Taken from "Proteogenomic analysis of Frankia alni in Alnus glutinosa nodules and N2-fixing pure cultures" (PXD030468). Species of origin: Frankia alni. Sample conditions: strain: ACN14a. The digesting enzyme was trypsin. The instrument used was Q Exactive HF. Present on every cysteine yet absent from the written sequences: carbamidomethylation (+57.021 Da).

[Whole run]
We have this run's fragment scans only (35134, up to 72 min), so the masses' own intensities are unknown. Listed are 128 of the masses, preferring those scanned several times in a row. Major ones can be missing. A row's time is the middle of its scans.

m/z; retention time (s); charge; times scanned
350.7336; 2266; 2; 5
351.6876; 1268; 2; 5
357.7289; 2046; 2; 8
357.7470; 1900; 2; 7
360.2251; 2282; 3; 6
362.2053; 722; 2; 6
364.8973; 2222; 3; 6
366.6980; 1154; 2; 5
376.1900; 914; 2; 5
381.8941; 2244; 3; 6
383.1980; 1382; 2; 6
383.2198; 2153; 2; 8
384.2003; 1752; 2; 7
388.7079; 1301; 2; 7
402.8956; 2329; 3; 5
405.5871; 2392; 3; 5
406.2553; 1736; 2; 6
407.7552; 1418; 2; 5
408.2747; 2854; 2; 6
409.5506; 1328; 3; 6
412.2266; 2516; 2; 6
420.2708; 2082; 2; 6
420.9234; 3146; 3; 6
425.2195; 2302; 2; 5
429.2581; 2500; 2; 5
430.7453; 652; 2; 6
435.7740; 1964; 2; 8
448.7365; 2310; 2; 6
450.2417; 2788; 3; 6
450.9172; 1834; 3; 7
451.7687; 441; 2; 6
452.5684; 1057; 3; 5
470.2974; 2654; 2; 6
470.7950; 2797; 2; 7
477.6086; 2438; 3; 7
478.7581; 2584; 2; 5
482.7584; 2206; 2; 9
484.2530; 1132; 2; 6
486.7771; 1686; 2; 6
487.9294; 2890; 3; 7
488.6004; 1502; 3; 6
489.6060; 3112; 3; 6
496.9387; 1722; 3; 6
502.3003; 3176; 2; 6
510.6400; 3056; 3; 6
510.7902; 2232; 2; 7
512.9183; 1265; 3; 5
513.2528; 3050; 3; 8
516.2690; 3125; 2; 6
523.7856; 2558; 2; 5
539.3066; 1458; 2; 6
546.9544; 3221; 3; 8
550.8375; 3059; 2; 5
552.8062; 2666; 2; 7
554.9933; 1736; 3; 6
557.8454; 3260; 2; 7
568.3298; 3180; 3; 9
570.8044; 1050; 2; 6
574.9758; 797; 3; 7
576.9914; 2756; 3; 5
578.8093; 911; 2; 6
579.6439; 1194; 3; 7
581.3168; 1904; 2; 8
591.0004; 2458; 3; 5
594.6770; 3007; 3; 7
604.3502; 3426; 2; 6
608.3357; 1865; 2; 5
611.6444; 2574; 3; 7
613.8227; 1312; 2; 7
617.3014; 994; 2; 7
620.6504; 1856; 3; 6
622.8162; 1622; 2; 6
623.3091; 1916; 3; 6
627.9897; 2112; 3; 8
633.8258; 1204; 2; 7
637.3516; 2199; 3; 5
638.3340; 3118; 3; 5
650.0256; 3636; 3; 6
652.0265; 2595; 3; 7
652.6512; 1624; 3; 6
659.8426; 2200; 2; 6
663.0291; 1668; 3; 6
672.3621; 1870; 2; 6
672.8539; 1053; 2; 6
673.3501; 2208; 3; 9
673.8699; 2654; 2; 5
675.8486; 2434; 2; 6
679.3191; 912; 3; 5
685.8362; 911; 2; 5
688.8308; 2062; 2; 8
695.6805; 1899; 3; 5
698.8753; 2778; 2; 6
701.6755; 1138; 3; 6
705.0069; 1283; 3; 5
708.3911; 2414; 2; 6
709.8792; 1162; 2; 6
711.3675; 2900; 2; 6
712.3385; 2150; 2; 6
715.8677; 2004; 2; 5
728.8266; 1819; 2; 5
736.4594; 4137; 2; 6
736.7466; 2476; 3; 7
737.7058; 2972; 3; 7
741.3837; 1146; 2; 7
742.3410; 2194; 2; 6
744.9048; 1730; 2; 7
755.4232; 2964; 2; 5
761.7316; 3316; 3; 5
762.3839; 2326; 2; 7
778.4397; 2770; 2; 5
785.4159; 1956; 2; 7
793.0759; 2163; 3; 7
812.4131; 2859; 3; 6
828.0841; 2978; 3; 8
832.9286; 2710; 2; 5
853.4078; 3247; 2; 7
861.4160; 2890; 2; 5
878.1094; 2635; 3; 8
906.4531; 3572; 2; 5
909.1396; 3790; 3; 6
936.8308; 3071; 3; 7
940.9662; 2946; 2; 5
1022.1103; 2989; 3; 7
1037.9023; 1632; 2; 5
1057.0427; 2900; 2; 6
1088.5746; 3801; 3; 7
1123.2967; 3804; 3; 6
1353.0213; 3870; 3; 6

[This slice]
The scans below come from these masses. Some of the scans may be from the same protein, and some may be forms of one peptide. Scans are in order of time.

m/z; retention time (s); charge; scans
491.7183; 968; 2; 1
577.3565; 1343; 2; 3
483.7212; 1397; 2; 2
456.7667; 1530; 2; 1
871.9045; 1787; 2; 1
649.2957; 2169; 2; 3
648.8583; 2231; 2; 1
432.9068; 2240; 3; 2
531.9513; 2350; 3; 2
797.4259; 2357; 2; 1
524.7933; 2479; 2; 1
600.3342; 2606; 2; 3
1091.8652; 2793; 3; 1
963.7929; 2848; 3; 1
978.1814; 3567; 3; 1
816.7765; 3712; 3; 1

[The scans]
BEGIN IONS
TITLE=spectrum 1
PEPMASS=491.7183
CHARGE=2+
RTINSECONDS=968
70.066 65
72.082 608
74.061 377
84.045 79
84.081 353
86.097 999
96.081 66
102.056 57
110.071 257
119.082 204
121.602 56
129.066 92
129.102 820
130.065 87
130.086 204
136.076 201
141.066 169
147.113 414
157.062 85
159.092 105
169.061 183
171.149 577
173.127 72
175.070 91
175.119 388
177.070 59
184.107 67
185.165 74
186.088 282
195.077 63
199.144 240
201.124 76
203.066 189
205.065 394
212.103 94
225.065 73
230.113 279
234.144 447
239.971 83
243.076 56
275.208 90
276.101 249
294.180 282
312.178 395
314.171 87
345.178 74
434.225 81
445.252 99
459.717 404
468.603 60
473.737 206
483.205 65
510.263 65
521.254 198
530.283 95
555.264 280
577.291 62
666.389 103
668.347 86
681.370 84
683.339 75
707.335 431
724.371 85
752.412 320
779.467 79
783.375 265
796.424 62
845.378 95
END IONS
Proposed peptide: M(+15.99)GAWSAESK
Match probability: 99%
From: Isocitrate dehydrogenase [NADP] (icd, Q0RKL6)
Peak labels: 84.045 is E-H2O immonium, 84.081 is K-NH3 immonium, 102.056 is E immonium, 129.102 is y1-H2O, 130.086 is y1-NH3, 141.066 is b2-CH4SO, 147.113 is y1, 159.092 is W immonium, 177.070 is a2, 205.065 is b2, 212.103 is b3-CH4SO, 234.144 is y2, 276.101 is b3, 345.178 is y3-H2O, 434.225 is y4, 459.717 is parent-CH4SO++, 483.205 is parent-NH3++, 521.254 is y5, 707.335 is y6

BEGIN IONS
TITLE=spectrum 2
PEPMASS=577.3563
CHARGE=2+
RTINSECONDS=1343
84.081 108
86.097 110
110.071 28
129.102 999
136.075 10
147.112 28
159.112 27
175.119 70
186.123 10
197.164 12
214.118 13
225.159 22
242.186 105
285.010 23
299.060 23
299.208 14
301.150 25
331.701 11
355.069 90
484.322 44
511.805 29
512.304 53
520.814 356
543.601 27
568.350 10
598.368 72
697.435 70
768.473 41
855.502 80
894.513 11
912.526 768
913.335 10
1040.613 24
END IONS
Proposed peptide: IKGSAVNPVLR
Match probability: 99%
From: Isocitrate dehydrogenase [NADP] (icd, Q0RKL6)
Peak labels: 84.081 is K-NH3 immonium, 86.097 is L/I immonium, 175.119 is y1, 186.123 is internal KG, 214.118 is internal VN, 225.159 is b2-NH3, 242.186 is b2, 299.208 is b3, 484.322 is y4, 511.805 is y10-H2O++, 512.304 is y10-NH3++, 520.814 is y10++, 568.350 is parent-H2O++, 598.368 is y5, 697.435 is y6, 768.473 is y7, 855.502 is y8, 894.513 is y9-H2O, 912.526 is y9, 1040.613 is y10

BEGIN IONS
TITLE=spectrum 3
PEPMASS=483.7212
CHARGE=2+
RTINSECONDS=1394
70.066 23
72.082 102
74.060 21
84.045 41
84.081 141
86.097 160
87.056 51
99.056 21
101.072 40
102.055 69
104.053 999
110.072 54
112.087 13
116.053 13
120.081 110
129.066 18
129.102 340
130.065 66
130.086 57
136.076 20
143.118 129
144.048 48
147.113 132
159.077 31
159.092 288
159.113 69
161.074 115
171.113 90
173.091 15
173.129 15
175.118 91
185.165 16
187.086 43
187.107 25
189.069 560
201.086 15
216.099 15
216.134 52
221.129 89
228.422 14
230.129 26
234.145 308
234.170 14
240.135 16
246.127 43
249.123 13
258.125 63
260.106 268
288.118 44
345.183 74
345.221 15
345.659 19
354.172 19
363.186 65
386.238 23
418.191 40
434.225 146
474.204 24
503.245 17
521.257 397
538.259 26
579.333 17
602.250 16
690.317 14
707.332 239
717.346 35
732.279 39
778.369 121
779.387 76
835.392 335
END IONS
Relative to scan 1, this peptide measures about 15.99 Da lighter. Shared peaks include scan 1's y1, y2, y4, y5 and y6. Shifted by that mass: that scan's b2 to 189.069, b3 to 260.106.
Proposed peptide: MGAWSAESK
Match probability: 99%
From: Isocitrate dehydrogenase [NADP] (icd, Q0RKL6)
Peak labels: 84.045 is E-H2O immonium, 84.081 is K-NH3 immonium, 101.072 is internal GA-CO, 102.055 is E immonium, 104.053 is M immonium, 129.066 is internal GA, 129.102 is y1-H2O, 130.086 is y1-NH3, 147.113 is y1, 159.077 is internal SA, 159.092 is W immonium, 161.074 is a2, 173.091 is internal AE-CO, 189.069 is b2, 201.086 is internal AE, 216.134 is y2-H2O, 230.129 is internal AW-CO, 234.145 is y2, 258.125 is internal AW, 260.106 is b3, 288.118 is internal SAE, 345.659 is y6-NH3++, 354.172 is y6++, 363.186 is y3, 434.225 is y4, 503.245 is y5-H2O, 521.257 is y5, 690.317 is y6-NH3, 707.332 is y6, 778.369 is y7, 835.392 is y8

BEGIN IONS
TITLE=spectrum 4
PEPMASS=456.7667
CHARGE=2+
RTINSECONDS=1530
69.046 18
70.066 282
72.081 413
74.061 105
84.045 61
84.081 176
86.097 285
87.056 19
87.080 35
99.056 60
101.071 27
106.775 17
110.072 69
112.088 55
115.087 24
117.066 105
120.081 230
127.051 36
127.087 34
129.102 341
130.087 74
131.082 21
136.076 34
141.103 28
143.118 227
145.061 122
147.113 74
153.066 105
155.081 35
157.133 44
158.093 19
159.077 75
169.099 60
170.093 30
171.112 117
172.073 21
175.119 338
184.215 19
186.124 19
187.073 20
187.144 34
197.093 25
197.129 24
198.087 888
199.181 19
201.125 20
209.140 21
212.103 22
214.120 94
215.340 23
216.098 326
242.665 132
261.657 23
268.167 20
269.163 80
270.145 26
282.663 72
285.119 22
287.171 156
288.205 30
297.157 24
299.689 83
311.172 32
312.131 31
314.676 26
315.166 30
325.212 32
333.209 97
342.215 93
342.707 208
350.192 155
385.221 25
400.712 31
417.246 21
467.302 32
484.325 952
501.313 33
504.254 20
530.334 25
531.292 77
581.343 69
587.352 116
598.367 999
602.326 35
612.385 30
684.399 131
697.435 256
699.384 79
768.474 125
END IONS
Relative to scan 2, this peptide measures about 241.18 Da lighter. The peaks in common include scan 2's y1, y4, y5, y6 and y7.
Proposed peptide: GSAVNPVLR
Match probability: 99%
From: Isocitrate dehydrogenase [NADP] (icd, Q0RKL6)
Peak labels: 70.066 is P immonium, 72.081 is V immonium, 86.097 is L/I immonium, 87.056 is N immonium, 112.088 is R-NH3 immonium, 117.066 is a2, 127.051 is b2-H2O, 131.082 is internal SA-CO, 143.118 is internal AV-CO, 145.061 is b2, 158.093 is y1-NH3, 159.077 is internal SA, 171.112 is internal AV, 175.119 is y1, 186.124 is internal VN-CO, 197.129 is internal PV, 198.087 is b3-H2O, 212.103 is internal NP, 214.120 is internal VN, 216.098 is b3, 242.665 is y4++, 287.171 is a4, 288.205 is y2, 297.157 is b4-H2O, 299.689 is y5++, 311.172 is internal VNP, 315.166 is b4, 467.302 is y4-NH3, 484.325 is y4, 581.343 is y5-NH3, 598.367 is y5, 697.435 is y6, 768.474 is y7

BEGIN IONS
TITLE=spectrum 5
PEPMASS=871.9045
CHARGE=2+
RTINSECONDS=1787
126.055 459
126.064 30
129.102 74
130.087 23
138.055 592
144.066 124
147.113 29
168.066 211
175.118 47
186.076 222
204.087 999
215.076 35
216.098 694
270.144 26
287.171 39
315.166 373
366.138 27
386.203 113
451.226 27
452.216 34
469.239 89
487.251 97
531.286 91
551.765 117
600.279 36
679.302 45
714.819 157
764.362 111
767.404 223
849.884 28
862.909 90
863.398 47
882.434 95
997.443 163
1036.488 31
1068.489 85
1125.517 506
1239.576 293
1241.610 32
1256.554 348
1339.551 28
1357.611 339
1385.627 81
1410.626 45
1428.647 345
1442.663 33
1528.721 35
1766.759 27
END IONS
Proposed peptide: TNVATMGADDFRSTEK
Match probability: 99%
From: Isocitrate dehydrogenase [NADP] (icd, Q0RKL6)
Peak labels: 129.102 is y1-H2O, 130.087 is y1-NH3, 147.113 is y1, 216.098 is b2, 287.171 is a3, 315.166 is b3, 386.203 is b4, 469.239 is b5-H2O, 487.251 is b5, 600.279 is b6-H2O, 679.302 is y12++, 714.819 is y13++, 764.362 is y14++, 767.404 is y6, 862.909 is parent-H2O++, 863.398 is parent-NH3++, 882.434 is y7, 997.443 is y8, 1068.489 is y9, 1125.517 is y10, 1256.554 is y11, 1357.611 is y12, 1410.626 is y13-H2O, 1428.647 is y13

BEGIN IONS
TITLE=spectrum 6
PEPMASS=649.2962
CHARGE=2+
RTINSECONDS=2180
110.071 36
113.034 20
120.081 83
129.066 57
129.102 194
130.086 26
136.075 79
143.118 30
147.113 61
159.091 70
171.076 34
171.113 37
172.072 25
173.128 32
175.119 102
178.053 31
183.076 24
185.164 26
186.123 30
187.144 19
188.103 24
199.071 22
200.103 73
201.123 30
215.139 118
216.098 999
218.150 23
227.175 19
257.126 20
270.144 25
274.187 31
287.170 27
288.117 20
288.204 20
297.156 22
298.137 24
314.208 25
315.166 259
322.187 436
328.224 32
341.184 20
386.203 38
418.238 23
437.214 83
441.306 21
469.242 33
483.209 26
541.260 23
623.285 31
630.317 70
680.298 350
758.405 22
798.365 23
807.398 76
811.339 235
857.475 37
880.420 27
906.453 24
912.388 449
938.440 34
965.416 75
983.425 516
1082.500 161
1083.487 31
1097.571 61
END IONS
Relative to scan 5, this peptide measures about 445.22 Da lighter. Shared peaks include scan 5's b2, b3 and b4. Shifted by that mass: that scan's y6 to 322.187 (y2 here), y7 to 437.214 (y3 here), y10 to 680.298 (y6 here), y11 to 811.339 (y7 here), y12 to 912.388 (y8 here).
Proposed peptide: TNVATMGADDFR
Match probability: 99%
From: Isocitrate dehydrogenase [NADP] (icd, Q0RKL6)
Peak labels: 120.081 is F immonium, 129.066 is internal GA, 143.118 is internal VA-CO, 171.113 is internal VA, 175.119 is y1, 188.103 is a2, 199.071 is b2-NH3, 216.098 is b2, 287.170 is a3, 297.156 is b3-H2O, 298.137 is b3-NH3, 315.166 is b3, 322.187 is y2, 386.203 is b4, 437.214 is y3, 469.242 is b5-H2O, 483.209 is y9-H2O++, 680.298 is y6, 811.339 is y7, 912.388 is y8, 965.416 is y9-H2O, 983.425 is y9, 1082.500 is y10

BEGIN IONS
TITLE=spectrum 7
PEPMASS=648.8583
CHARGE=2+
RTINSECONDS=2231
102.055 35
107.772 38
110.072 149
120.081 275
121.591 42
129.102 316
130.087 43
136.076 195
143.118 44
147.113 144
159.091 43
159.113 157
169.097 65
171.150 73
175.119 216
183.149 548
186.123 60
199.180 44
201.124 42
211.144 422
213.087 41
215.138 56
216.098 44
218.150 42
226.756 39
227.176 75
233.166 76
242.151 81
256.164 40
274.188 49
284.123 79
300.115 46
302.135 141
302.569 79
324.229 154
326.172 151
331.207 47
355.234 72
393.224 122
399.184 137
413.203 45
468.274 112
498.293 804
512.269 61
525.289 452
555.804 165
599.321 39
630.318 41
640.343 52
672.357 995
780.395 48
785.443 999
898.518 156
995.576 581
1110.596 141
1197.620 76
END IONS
Proposed peptide: VSDPIIFGHGVR
Match probability: 99%
From: Isocitrate dehydrogenase [NADP] (icd, Q0RKL6)
Peak labels: 110.072 is H immonium, 120.081 is F immonium, 159.113 is a2, 169.097 is b2-H2O, 175.119 is y1, 183.149 is internal PI-CO, 199.180 is internal II-CO, 211.144 is internal PI, 213.087 is internal DP, 227.176 is internal II, 274.188 is y2, 284.123 is b3-H2O, 302.135 is b3, 324.229 is internal PII, 326.172 is internal DPI, 331.207 is y3, 393.224 is y7++, 399.184 is b4, 413.203 is internal SDPI, 468.274 is y4, 498.293 is y9++, 512.269 is b5, 525.289 is y5, 555.804 is y10++, 599.321 is y11++, 640.343 is parent-NH3++, 672.357 is y6, 785.443 is y7, 898.518 is y8, 995.576 is y9, 1110.596 is y10, 1197.620 is y11

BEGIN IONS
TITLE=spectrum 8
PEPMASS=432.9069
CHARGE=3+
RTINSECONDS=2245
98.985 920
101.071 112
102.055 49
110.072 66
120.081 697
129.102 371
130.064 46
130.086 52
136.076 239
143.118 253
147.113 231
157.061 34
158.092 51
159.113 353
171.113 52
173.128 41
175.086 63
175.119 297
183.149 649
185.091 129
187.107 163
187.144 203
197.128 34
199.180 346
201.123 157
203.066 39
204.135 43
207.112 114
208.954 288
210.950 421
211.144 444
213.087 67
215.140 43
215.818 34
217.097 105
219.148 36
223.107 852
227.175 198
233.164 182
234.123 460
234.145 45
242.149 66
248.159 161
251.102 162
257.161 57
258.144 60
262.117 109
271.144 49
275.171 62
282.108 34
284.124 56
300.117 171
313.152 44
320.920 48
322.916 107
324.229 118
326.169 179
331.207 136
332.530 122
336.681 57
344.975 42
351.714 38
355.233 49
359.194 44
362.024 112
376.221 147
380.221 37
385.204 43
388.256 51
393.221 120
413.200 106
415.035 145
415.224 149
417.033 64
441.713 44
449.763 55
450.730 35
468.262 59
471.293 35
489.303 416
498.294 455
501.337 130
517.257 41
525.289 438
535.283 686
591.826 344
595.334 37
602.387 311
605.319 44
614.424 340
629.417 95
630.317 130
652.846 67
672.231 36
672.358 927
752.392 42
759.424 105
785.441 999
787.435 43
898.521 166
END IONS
Same neutral mass as scan 7, in a different charge state and at about the same time. Recurring here: scan 7's y1, y3, y5, y6, y7, y7++, y8 and y9++.
Proposed peptide: VSDPIIFGHGVR
Match probability: 99%
From: Isocitrate dehydrogenase [NADP] (icd, Q0RKL6)
Peak labels: 110.072 is H immonium, 120.081 is F immonium, 158.092 is y1-NH3, 159.113 is a2, 175.119 is y1, 187.107 is b2, 257.161 is y2-NH3, 282.108 is internal SDP-H2O, 284.124 is b3-H2O, 300.117 is internal SDP, 324.229 is internal PII, 326.169 is internal DPI, 331.207 is y3, 332.530 is y9+++, 336.681 is y6++, 393.221 is y7++, 413.200 is internal SDPI, 449.763 is y8++, 468.262 is y4, 471.293 is internal PIIF, 498.294 is y9++, 525.289 is y5, 672.358 is y6, 785.441 is y7, 898.521 is y8

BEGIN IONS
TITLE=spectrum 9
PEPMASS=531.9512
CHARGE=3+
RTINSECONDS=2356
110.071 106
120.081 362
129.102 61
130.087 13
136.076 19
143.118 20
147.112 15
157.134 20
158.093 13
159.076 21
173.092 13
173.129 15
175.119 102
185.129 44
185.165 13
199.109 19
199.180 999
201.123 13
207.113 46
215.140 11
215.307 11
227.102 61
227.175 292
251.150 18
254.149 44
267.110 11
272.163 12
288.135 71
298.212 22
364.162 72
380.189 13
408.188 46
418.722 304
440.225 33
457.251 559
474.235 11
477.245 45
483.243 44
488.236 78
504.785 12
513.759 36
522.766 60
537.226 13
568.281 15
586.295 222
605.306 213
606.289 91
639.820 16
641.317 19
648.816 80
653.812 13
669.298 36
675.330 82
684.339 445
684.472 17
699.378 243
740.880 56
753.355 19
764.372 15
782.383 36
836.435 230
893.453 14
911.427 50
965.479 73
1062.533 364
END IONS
Proposed peptide: IIASFPEHLEPGQR
Match probability: 99%
From: Isocitrate dehydrogenase [NADP] (icd, Q0RKL6)
Peak labels: 110.071 is H immonium, 120.081 is F immonium, 157.134 is internal IA-CO, 158.093 is y1-NH3, 159.076 is internal AS, 175.119 is y1, 185.129 is internal IA, 199.109 is internal PE-CO, 199.180 is a2, 227.102 is internal PE, 227.175 is b2, 251.150 is internal HL, 267.110 is internal EH, 298.212 is b3, 364.162 is internal PEH, 418.722 is y7++, 440.225 is y4-NH3, 457.251 is y4, 474.235 is y8-H2O++, 477.245 is internal PEHL, 483.243 is y8++, 522.766 is y9-H2O++, 568.281 is y5-H2O, 586.295 is y5, 605.306 is y10++, 606.289 is internal PEHLE, 639.820 is y11-H2O++, 648.816 is y11++, 675.330 is y12-H2O++, 684.339 is y12++, 699.378 is y6, 740.880 is y13++, 836.435 is y7, 965.479 is y8, 1062.533 is y9

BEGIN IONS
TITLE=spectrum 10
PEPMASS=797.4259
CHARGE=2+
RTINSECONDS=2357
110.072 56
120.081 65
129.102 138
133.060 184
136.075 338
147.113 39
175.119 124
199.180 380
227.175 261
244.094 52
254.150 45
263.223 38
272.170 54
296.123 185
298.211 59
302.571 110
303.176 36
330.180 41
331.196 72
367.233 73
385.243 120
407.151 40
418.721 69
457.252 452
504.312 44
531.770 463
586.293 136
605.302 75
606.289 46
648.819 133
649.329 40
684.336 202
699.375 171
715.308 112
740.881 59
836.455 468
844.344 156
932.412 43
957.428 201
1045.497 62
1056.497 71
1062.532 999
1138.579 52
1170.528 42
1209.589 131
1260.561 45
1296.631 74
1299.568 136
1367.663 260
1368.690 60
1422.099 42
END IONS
The same neutral mass as scan 9, at another charge and at about the same time. Recurring here: that scan's y5, y6, y7++, y9, y10++, y11++, y12++ and y13++.
Proposed peptide: IIASFPEHLEPGQR
Match probability: 99%
From: Isocitrate dehydrogenase [NADP] (icd, Q0RKL6)
Peak labels: 110.072 is H immonium, 120.081 is F immonium, 175.119 is y1, 199.180 is a2, 227.175 is b2, 298.211 is b3, 303.176 is y2, 367.233 is b4-H2O, 385.243 is b4, 418.721 is y7++, 457.252 is y4, 531.770 is y9++, 586.293 is y5, 605.302 is y10++, 606.289 is internal PEHLE, 648.819 is y11++, 684.336 is y12++, 699.375 is y6, 740.881 is y13++, 1045.497 is y9-NH3, 1062.532 is y9, 1209.589 is y10, 1296.631 is y11, 1367.663 is y12

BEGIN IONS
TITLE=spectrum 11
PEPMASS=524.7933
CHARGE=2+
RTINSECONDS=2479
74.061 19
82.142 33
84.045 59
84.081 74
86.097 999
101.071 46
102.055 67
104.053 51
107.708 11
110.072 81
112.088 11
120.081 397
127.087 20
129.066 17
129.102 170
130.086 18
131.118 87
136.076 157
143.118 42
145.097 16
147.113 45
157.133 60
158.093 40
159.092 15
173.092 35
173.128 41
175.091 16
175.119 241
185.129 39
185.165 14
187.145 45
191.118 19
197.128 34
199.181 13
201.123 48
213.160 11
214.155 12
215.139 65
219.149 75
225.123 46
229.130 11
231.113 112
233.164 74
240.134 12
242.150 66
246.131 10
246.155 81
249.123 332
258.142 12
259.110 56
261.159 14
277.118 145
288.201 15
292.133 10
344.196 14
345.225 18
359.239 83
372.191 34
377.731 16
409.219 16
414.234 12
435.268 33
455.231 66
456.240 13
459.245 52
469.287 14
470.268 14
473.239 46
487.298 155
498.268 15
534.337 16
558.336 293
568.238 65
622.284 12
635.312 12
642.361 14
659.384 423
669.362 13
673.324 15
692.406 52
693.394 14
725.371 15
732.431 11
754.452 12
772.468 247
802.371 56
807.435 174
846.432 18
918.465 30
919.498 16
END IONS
Proposed peptide: EFLTAQIAR
Match probability: 99%
From: Isocitrate dehydrogenase [NADP] (icd, Q0RKL6)
Peak labels: 74.061 is T immonium, 84.045 is E-H2O immonium, 86.097 is L/I immonium, 101.071 is Q immonium, 102.055 is a1, 112.088 is R-NH3 immonium, 120.081 is F immonium, 145.097 is internal TA-CO, 157.133 is internal IA-CO, 158.093 is y1-NH3, 173.092 is internal TA, 175.119 is y1, 185.129 is internal IA, 187.145 is internal LT-CO, 197.128 is internal LT-H2O, 214.155 is internal QI-CO, 215.139 is internal LT, 229.130 is y2-NH3, 233.164 is internal FL-CO, 242.150 is internal QI, 246.155 is y2, 249.123 is a2, 259.110 is b2-H2O, 261.159 is internal FL, 277.118 is b2, 359.239 is y3, 372.191 is b3-H2O, 377.731 is y7-H2O++, 414.234 is internal LTAQ, 469.287 is y4-H2O, 470.268 is y4-NH3, 473.239 is b4-H2O, 487.298 is y4, 558.336 is y5, 642.361 is y6-NH3, 659.384 is y6, 673.324 is b6-NH3, 754.452 is y7-H2O, 772.468 is y7

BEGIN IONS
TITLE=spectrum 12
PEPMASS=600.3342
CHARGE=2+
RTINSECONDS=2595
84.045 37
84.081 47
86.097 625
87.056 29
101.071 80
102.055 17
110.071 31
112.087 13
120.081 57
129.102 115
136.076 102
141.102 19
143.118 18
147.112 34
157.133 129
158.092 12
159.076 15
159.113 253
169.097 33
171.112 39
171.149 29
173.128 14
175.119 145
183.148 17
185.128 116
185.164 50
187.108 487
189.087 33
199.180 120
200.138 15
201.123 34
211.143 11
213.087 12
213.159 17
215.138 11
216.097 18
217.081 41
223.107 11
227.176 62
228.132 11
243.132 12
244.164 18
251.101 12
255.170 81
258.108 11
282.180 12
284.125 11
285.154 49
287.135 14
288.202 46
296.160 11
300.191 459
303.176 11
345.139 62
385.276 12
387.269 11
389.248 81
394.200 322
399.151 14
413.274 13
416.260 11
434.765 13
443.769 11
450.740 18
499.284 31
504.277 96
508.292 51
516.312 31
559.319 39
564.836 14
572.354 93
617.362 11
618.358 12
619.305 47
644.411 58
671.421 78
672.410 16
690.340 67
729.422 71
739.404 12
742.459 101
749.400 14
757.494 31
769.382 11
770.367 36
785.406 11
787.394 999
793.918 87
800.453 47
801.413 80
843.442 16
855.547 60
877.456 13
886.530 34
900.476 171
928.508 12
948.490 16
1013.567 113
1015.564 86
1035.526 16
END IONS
Proposed peptide: SVILPADDTLR
Match probability: 99%
From: Isocitrate dehydrogenase [NADP] (icd, Q0RKL6)
Peak labels: 86.097 is L/I immonium, 112.087 is R-NH3 immonium, 158.092 is y1-NH3, 159.113 is a2, 169.097 is b2-H2O, 175.119 is y1, 183.148 is internal LP-CO, 185.164 is internal VI-CO, 187.108 is b2, 189.087 is internal DT-CO, 199.180 is internal IL-CO, 211.143 is internal LP, 213.159 is internal VI, 215.138 is internal TL, 217.081 is internal DT, 227.176 is internal IL, 282.180 is b3-H2O, 284.125 is internal PAD, 288.202 is y2, 300.191 is b3, 389.248 is y3, 394.200 is y7++, 399.151 is internal PADD, 413.274 is b4, 450.740 is y8++, 504.277 is y4, 619.305 is y5, 690.340 is y6, 769.382 is y7-H2O, 770.367 is y7-NH3, 787.394 is y7, 900.476 is y8, 1013.567 is y9

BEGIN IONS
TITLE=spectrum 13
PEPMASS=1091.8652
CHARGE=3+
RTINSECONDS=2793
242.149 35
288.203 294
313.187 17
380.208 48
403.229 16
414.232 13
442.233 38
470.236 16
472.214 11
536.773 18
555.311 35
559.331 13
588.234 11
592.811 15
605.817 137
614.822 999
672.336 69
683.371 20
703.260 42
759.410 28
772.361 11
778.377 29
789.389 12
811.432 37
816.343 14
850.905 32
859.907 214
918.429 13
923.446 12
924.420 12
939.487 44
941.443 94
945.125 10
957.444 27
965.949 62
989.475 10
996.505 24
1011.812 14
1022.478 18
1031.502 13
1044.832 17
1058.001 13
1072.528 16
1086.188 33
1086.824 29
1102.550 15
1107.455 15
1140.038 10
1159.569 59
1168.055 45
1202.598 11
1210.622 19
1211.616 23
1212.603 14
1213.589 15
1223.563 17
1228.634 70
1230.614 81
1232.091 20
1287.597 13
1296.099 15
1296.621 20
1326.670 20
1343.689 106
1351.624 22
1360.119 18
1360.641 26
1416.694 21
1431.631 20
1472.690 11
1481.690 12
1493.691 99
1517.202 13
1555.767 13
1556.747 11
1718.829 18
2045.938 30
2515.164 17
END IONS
Proposed peptide: AAVAELQQQGYALPDYPDDPRTDAERDIR
Match probability: 99%
From: Isocitrate dehydrogenase [NADP] (icd, Q0RKL6)
Peak labels: 242.149 is b3, 288.203 is y2, 313.187 is b4, 380.208 is y6++, 403.229 is y3, 414.232 is a5, 442.233 is b5, 470.236 is internal DPRT, 472.214 is internal DAER, 555.311 is b6, 559.331 is y4, 605.817 is y10-H2O++, 614.822 is y10++, 672.336 is y11++, 683.371 is b7, 703.260 is internal PDYPDD, 759.410 is y6, 778.377 is y13++, 811.432 is b8, 850.905 is y14-H2O++, 859.907 is y14++, 939.487 is b9, 957.444 is y16-NH3++, 965.949 is y16++, 996.505 is b10, 1022.478 is y17++, 1058.001 is y18++, 1086.188 is parent-NH3+++, 1159.569 is b11, 1168.055 is y20++, 1210.622 is y10-H2O, 1211.616 is y10-NH3, 1212.603 is b12-H2O, 1213.589 is b12-NH3, 1223.563 is y21-NH3++, 1228.634 is y10, 1230.614 is b12, 1232.091 is y21++, 1287.597 is y22-NH3++, 1296.099 is y22++, 1326.670 is b13-NH3, 1343.689 is b13, 1351.624 is y23-NH3++, 1360.119 is y23++, 1416.694 is y24++, 1472.690 is y25-NH3++, 1493.691 is b27++, 1555.767 is b15, 1718.829 is b16, 2045.938 is b19, 2515.164 is b23

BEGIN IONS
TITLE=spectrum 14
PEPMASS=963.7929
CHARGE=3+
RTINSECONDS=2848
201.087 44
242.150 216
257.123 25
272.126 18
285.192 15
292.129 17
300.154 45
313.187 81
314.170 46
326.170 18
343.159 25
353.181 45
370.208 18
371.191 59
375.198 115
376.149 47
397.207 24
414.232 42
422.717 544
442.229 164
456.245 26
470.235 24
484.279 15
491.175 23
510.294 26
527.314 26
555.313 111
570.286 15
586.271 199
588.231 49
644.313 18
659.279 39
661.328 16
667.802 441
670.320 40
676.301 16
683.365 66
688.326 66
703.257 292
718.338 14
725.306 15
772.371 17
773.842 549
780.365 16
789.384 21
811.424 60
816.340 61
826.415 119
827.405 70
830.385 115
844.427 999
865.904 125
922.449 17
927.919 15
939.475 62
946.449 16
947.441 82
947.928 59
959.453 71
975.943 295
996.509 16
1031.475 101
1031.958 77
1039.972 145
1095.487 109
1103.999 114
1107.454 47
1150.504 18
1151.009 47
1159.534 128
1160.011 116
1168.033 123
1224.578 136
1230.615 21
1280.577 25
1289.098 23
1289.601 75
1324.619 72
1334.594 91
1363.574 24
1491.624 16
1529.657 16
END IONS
Compared with scan 13, this peptide measures about 384.22 Da lighter. Recurring here: scan 13's b3, b4, b5, b6, b7, b8, b10 and b12. Moved by the same mass, divided by the ion's charge: that scan's y6 to 375.198 (y3 here), y10 to 844.427 (y7 here), y10++ to 422.717 (y7++ here), y13++ to 586.271 (y10++ here), y14++ to 667.802 (y11++ here).
Proposed peptide: AAVAELQQQGYALPDYPDDPRTDAER
Match probability: 99%
From: Isocitrate dehydrogenase [NADP] (icd, Q0RKL6)
Peak labels: 201.087 is internal AE, 242.150 is b3, 257.123 is internal QQ, 285.192 is a4, 292.129 is internal GYA, 300.154 is internal VAE, 313.187 is b4, 314.170 is internal AEL, 326.170 is internal LPD, 353.181 is internal ELQ-H2O, 370.208 is internal LQQ, 371.191 is internal ELQ, 375.198 is y3, 376.149 is internal PDY, 397.207 is internal ALPD, 414.232 is a5, 422.717 is y7++, 442.229 is b5, 470.235 is internal DPRT, 491.175 is internal DYPD, 527.314 is a6, 555.313 is b6, 586.271 is y10++, 588.231 is internal PDYPD, 667.802 is y11++, 670.320 is internal PRTDAE, 683.365 is b7, 703.257 is internal PDYPDD, 773.842 is y13++, 811.424 is b8, 826.415 is y7-H2O, 827.405 is y7-NH3, 830.385 is y14++, 844.427 is y7, 865.904 is y15++, 947.441 is y16++, 959.453 is y8, 975.943 is y17++, 996.509 is b10, 1039.972 is y18++, 1095.487 is y19-NH3++, 1103.999 is y19++, 1168.033 is y20++, 1224.578 is y21++, 1230.615 is b12, 1280.577 is y22-NH3++, 1289.098 is y22++, 1324.619 is y23++, 1334.594 is y11, 1529.657 is y13-NH3

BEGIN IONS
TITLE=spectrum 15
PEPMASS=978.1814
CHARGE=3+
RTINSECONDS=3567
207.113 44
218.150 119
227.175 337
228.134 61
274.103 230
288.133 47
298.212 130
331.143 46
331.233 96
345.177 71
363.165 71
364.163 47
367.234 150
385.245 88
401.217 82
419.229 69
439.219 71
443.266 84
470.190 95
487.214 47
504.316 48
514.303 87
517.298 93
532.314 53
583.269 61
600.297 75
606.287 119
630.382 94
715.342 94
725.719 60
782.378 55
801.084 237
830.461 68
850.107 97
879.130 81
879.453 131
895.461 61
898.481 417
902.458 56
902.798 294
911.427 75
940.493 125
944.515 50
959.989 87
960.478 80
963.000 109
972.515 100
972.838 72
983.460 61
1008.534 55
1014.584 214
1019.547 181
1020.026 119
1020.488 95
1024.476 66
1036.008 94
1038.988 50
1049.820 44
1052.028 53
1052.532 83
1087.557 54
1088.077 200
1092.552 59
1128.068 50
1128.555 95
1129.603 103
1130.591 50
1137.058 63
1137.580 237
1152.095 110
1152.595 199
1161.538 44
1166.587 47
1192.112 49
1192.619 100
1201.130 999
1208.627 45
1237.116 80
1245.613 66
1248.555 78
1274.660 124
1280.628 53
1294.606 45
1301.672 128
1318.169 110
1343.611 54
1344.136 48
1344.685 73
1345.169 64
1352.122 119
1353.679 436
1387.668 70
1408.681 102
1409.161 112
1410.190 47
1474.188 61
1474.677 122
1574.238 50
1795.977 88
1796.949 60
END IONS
Compared with scan 10, this peptide measures about 1338.69 Da heavier. Recurring here: scan 10's b2, b3 and b4. Shifted by that mass, divided by the ion's charge: scan 10's y7++ to 1088.077 (y20++ here), y9++ to 1201.130 (y22++ here), y10++ to 1274.660 (y23++ here), y11++ to 1318.169 (y24++ here), y12++ to 1353.679 (y25++ here).
Proposed peptide: IIASFPEHLEPGQRIDDALAELGELAK
Match probability: 99%
From: Isocitrate dehydrogenase [NADP] (icd, Q0RKL6)
Peak labels: 218.150 is y2, 227.175 is b2, 298.212 is b3, 331.233 is y3, 364.163 is internal PEH, 367.234 is b4-H2O, 385.245 is b4, 419.229 is internal IASF, 504.316 is a5, 514.303 is b5-H2O, 517.298 is y5, 532.314 is b5, 606.287 is internal PEHLE, 630.382 is y6, 830.461 is y8, 895.461 is b8, 898.481 is y17++, 902.458 is b16++, 902.798 is y25+++, 940.493 is y26+++, 959.989 is b17++, 963.000 is y18++, 972.515 is parent-NH3+++, 1008.534 is b9, 1014.584 is y10, 1019.547 is y19++, 1052.028 is b19++, 1052.532 is b19++ isotope, 1087.557 is b20++, 1088.077 is y20++, 1129.603 is y11, 1137.580 is b10, 1152.095 is b21++, 1152.595 is y21++, 1192.112 is y22-H2O++, 1192.619 is y22-NH3++, 1201.130 is y22++, 1208.627 is b22++, 1274.660 is y23++, 1301.672 is b24++, 1318.169 is y24++, 1344.685 is y25-H2O++, 1345.169 is y25-NH3++, 1353.679 is y25++, 1795.977 is y17

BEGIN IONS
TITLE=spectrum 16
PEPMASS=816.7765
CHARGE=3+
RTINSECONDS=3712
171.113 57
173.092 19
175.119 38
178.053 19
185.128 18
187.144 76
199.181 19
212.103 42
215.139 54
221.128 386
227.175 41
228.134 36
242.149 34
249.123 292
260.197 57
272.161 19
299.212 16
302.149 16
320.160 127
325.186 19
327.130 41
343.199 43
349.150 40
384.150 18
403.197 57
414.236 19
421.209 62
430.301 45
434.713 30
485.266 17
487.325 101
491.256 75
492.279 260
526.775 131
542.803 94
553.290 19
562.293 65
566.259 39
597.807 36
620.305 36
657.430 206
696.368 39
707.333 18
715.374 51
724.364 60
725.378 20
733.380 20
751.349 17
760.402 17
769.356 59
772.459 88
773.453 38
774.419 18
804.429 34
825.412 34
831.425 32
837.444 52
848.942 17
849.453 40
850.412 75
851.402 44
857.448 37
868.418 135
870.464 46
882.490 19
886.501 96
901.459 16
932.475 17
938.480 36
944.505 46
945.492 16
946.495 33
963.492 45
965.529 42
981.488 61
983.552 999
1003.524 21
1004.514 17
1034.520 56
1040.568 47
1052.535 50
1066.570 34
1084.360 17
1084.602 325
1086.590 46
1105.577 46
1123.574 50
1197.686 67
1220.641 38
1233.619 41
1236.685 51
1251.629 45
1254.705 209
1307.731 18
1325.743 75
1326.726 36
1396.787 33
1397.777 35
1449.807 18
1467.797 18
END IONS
Proposed peptide: TFATYGQVLAAAGLTPNDGLGGILK
Match probability: 99%
From: Isocitrate dehydrogenase [NADP] (icd, Q0RKL6)
Peak labels: 171.113 is internal GL, 173.092 is internal AT, 185.128 is internal LA, 187.144 is y3++, 199.181 is internal IL-CO, 212.103 is internal PN, 215.139 is internal LT, 221.128 is a2, 227.175 is internal IL, 228.134 is internal QV, 242.149 is internal AGL, 249.123 is b2, 260.197 is y2, 272.161 is internal GLT, 302.149 is b3-H2O, 320.160 is b3, 327.130 is internal PND, 343.199 is internal AGLT, 349.150 is internal YGQ, 384.150 is internal PNDG, 403.197 is b4-H2O, 421.209 is b4, 430.301 is y4, 487.325 is y5, 492.279 is y10++, 542.803 is y11++, 566.259 is b5-H2O, 657.430 is y7, 751.349 is b7-H2O, 769.356 is b7, 772.459 is y8, 850.412 is b8-H2O, 851.402 is b8-NH3, 868.418 is b8, 886.501 is y9, 963.492 is b9-H2O, 965.529 is y10-H2O, 983.552 is y10, 1034.520 is b10-H2O, 1052.535 is b10, 1084.602 is y11, 1105.577 is b11-H2O, 1123.574 is b11, 1197.686 is y12, 1233.619 is b13-H2O, 1236.685 is y13-H2O, 1251.629 is b13, 1254.705 is y13, 1307.731 is y14-H2O, 1325.743 is y14, 1396.787 is y15, 1449.807 is y16-H2O, 1467.797 is y16

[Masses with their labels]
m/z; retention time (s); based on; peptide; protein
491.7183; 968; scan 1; M(+15.99)GAWSAESK; icd
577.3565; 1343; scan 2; IKGSAVNPVLR; icd
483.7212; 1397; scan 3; MGAWSAESK; icd
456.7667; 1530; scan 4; GSAVNPVLR; icd
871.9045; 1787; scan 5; TNVATMGADDFRSTEK; icd
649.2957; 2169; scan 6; TNVATMGADDFR; icd
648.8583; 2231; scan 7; VSDPIIFGHGVR; icd
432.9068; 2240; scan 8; VSDPIIFGHGVR; icd
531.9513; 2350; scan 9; IIASFPEHLEPGQR; icd
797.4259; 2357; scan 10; IIASFPEHLEPGQR; icd
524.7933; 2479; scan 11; EFLTAQIAR; icd
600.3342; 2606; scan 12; SVILPADDTLR; icd
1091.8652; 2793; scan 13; AAVAELQQQGYALPDYPDDPRTDAERDIR; icd
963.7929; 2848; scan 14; AAVAELQQQGYALPDYPDDPRTDAER; icd
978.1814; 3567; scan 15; IIASFPEHLEPGQRIDDALAELGELAK; icd
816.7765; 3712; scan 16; TFATYGQVLAAAGLTPNDGLGGILK; icd

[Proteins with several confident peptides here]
- Scans 1, 2, 3, 4, 5, 6, 7, 8, 9, 10, 11, 12, 13, 14, 15 and 16: 13 peptides of Isocitrate dehydrogenase [NADP] (icd, Q0RKL6). These scans cover residues 48-74, 95-123, 129-139, 162-197, 234-242, 261-272 and 278-302 of its 739 residues.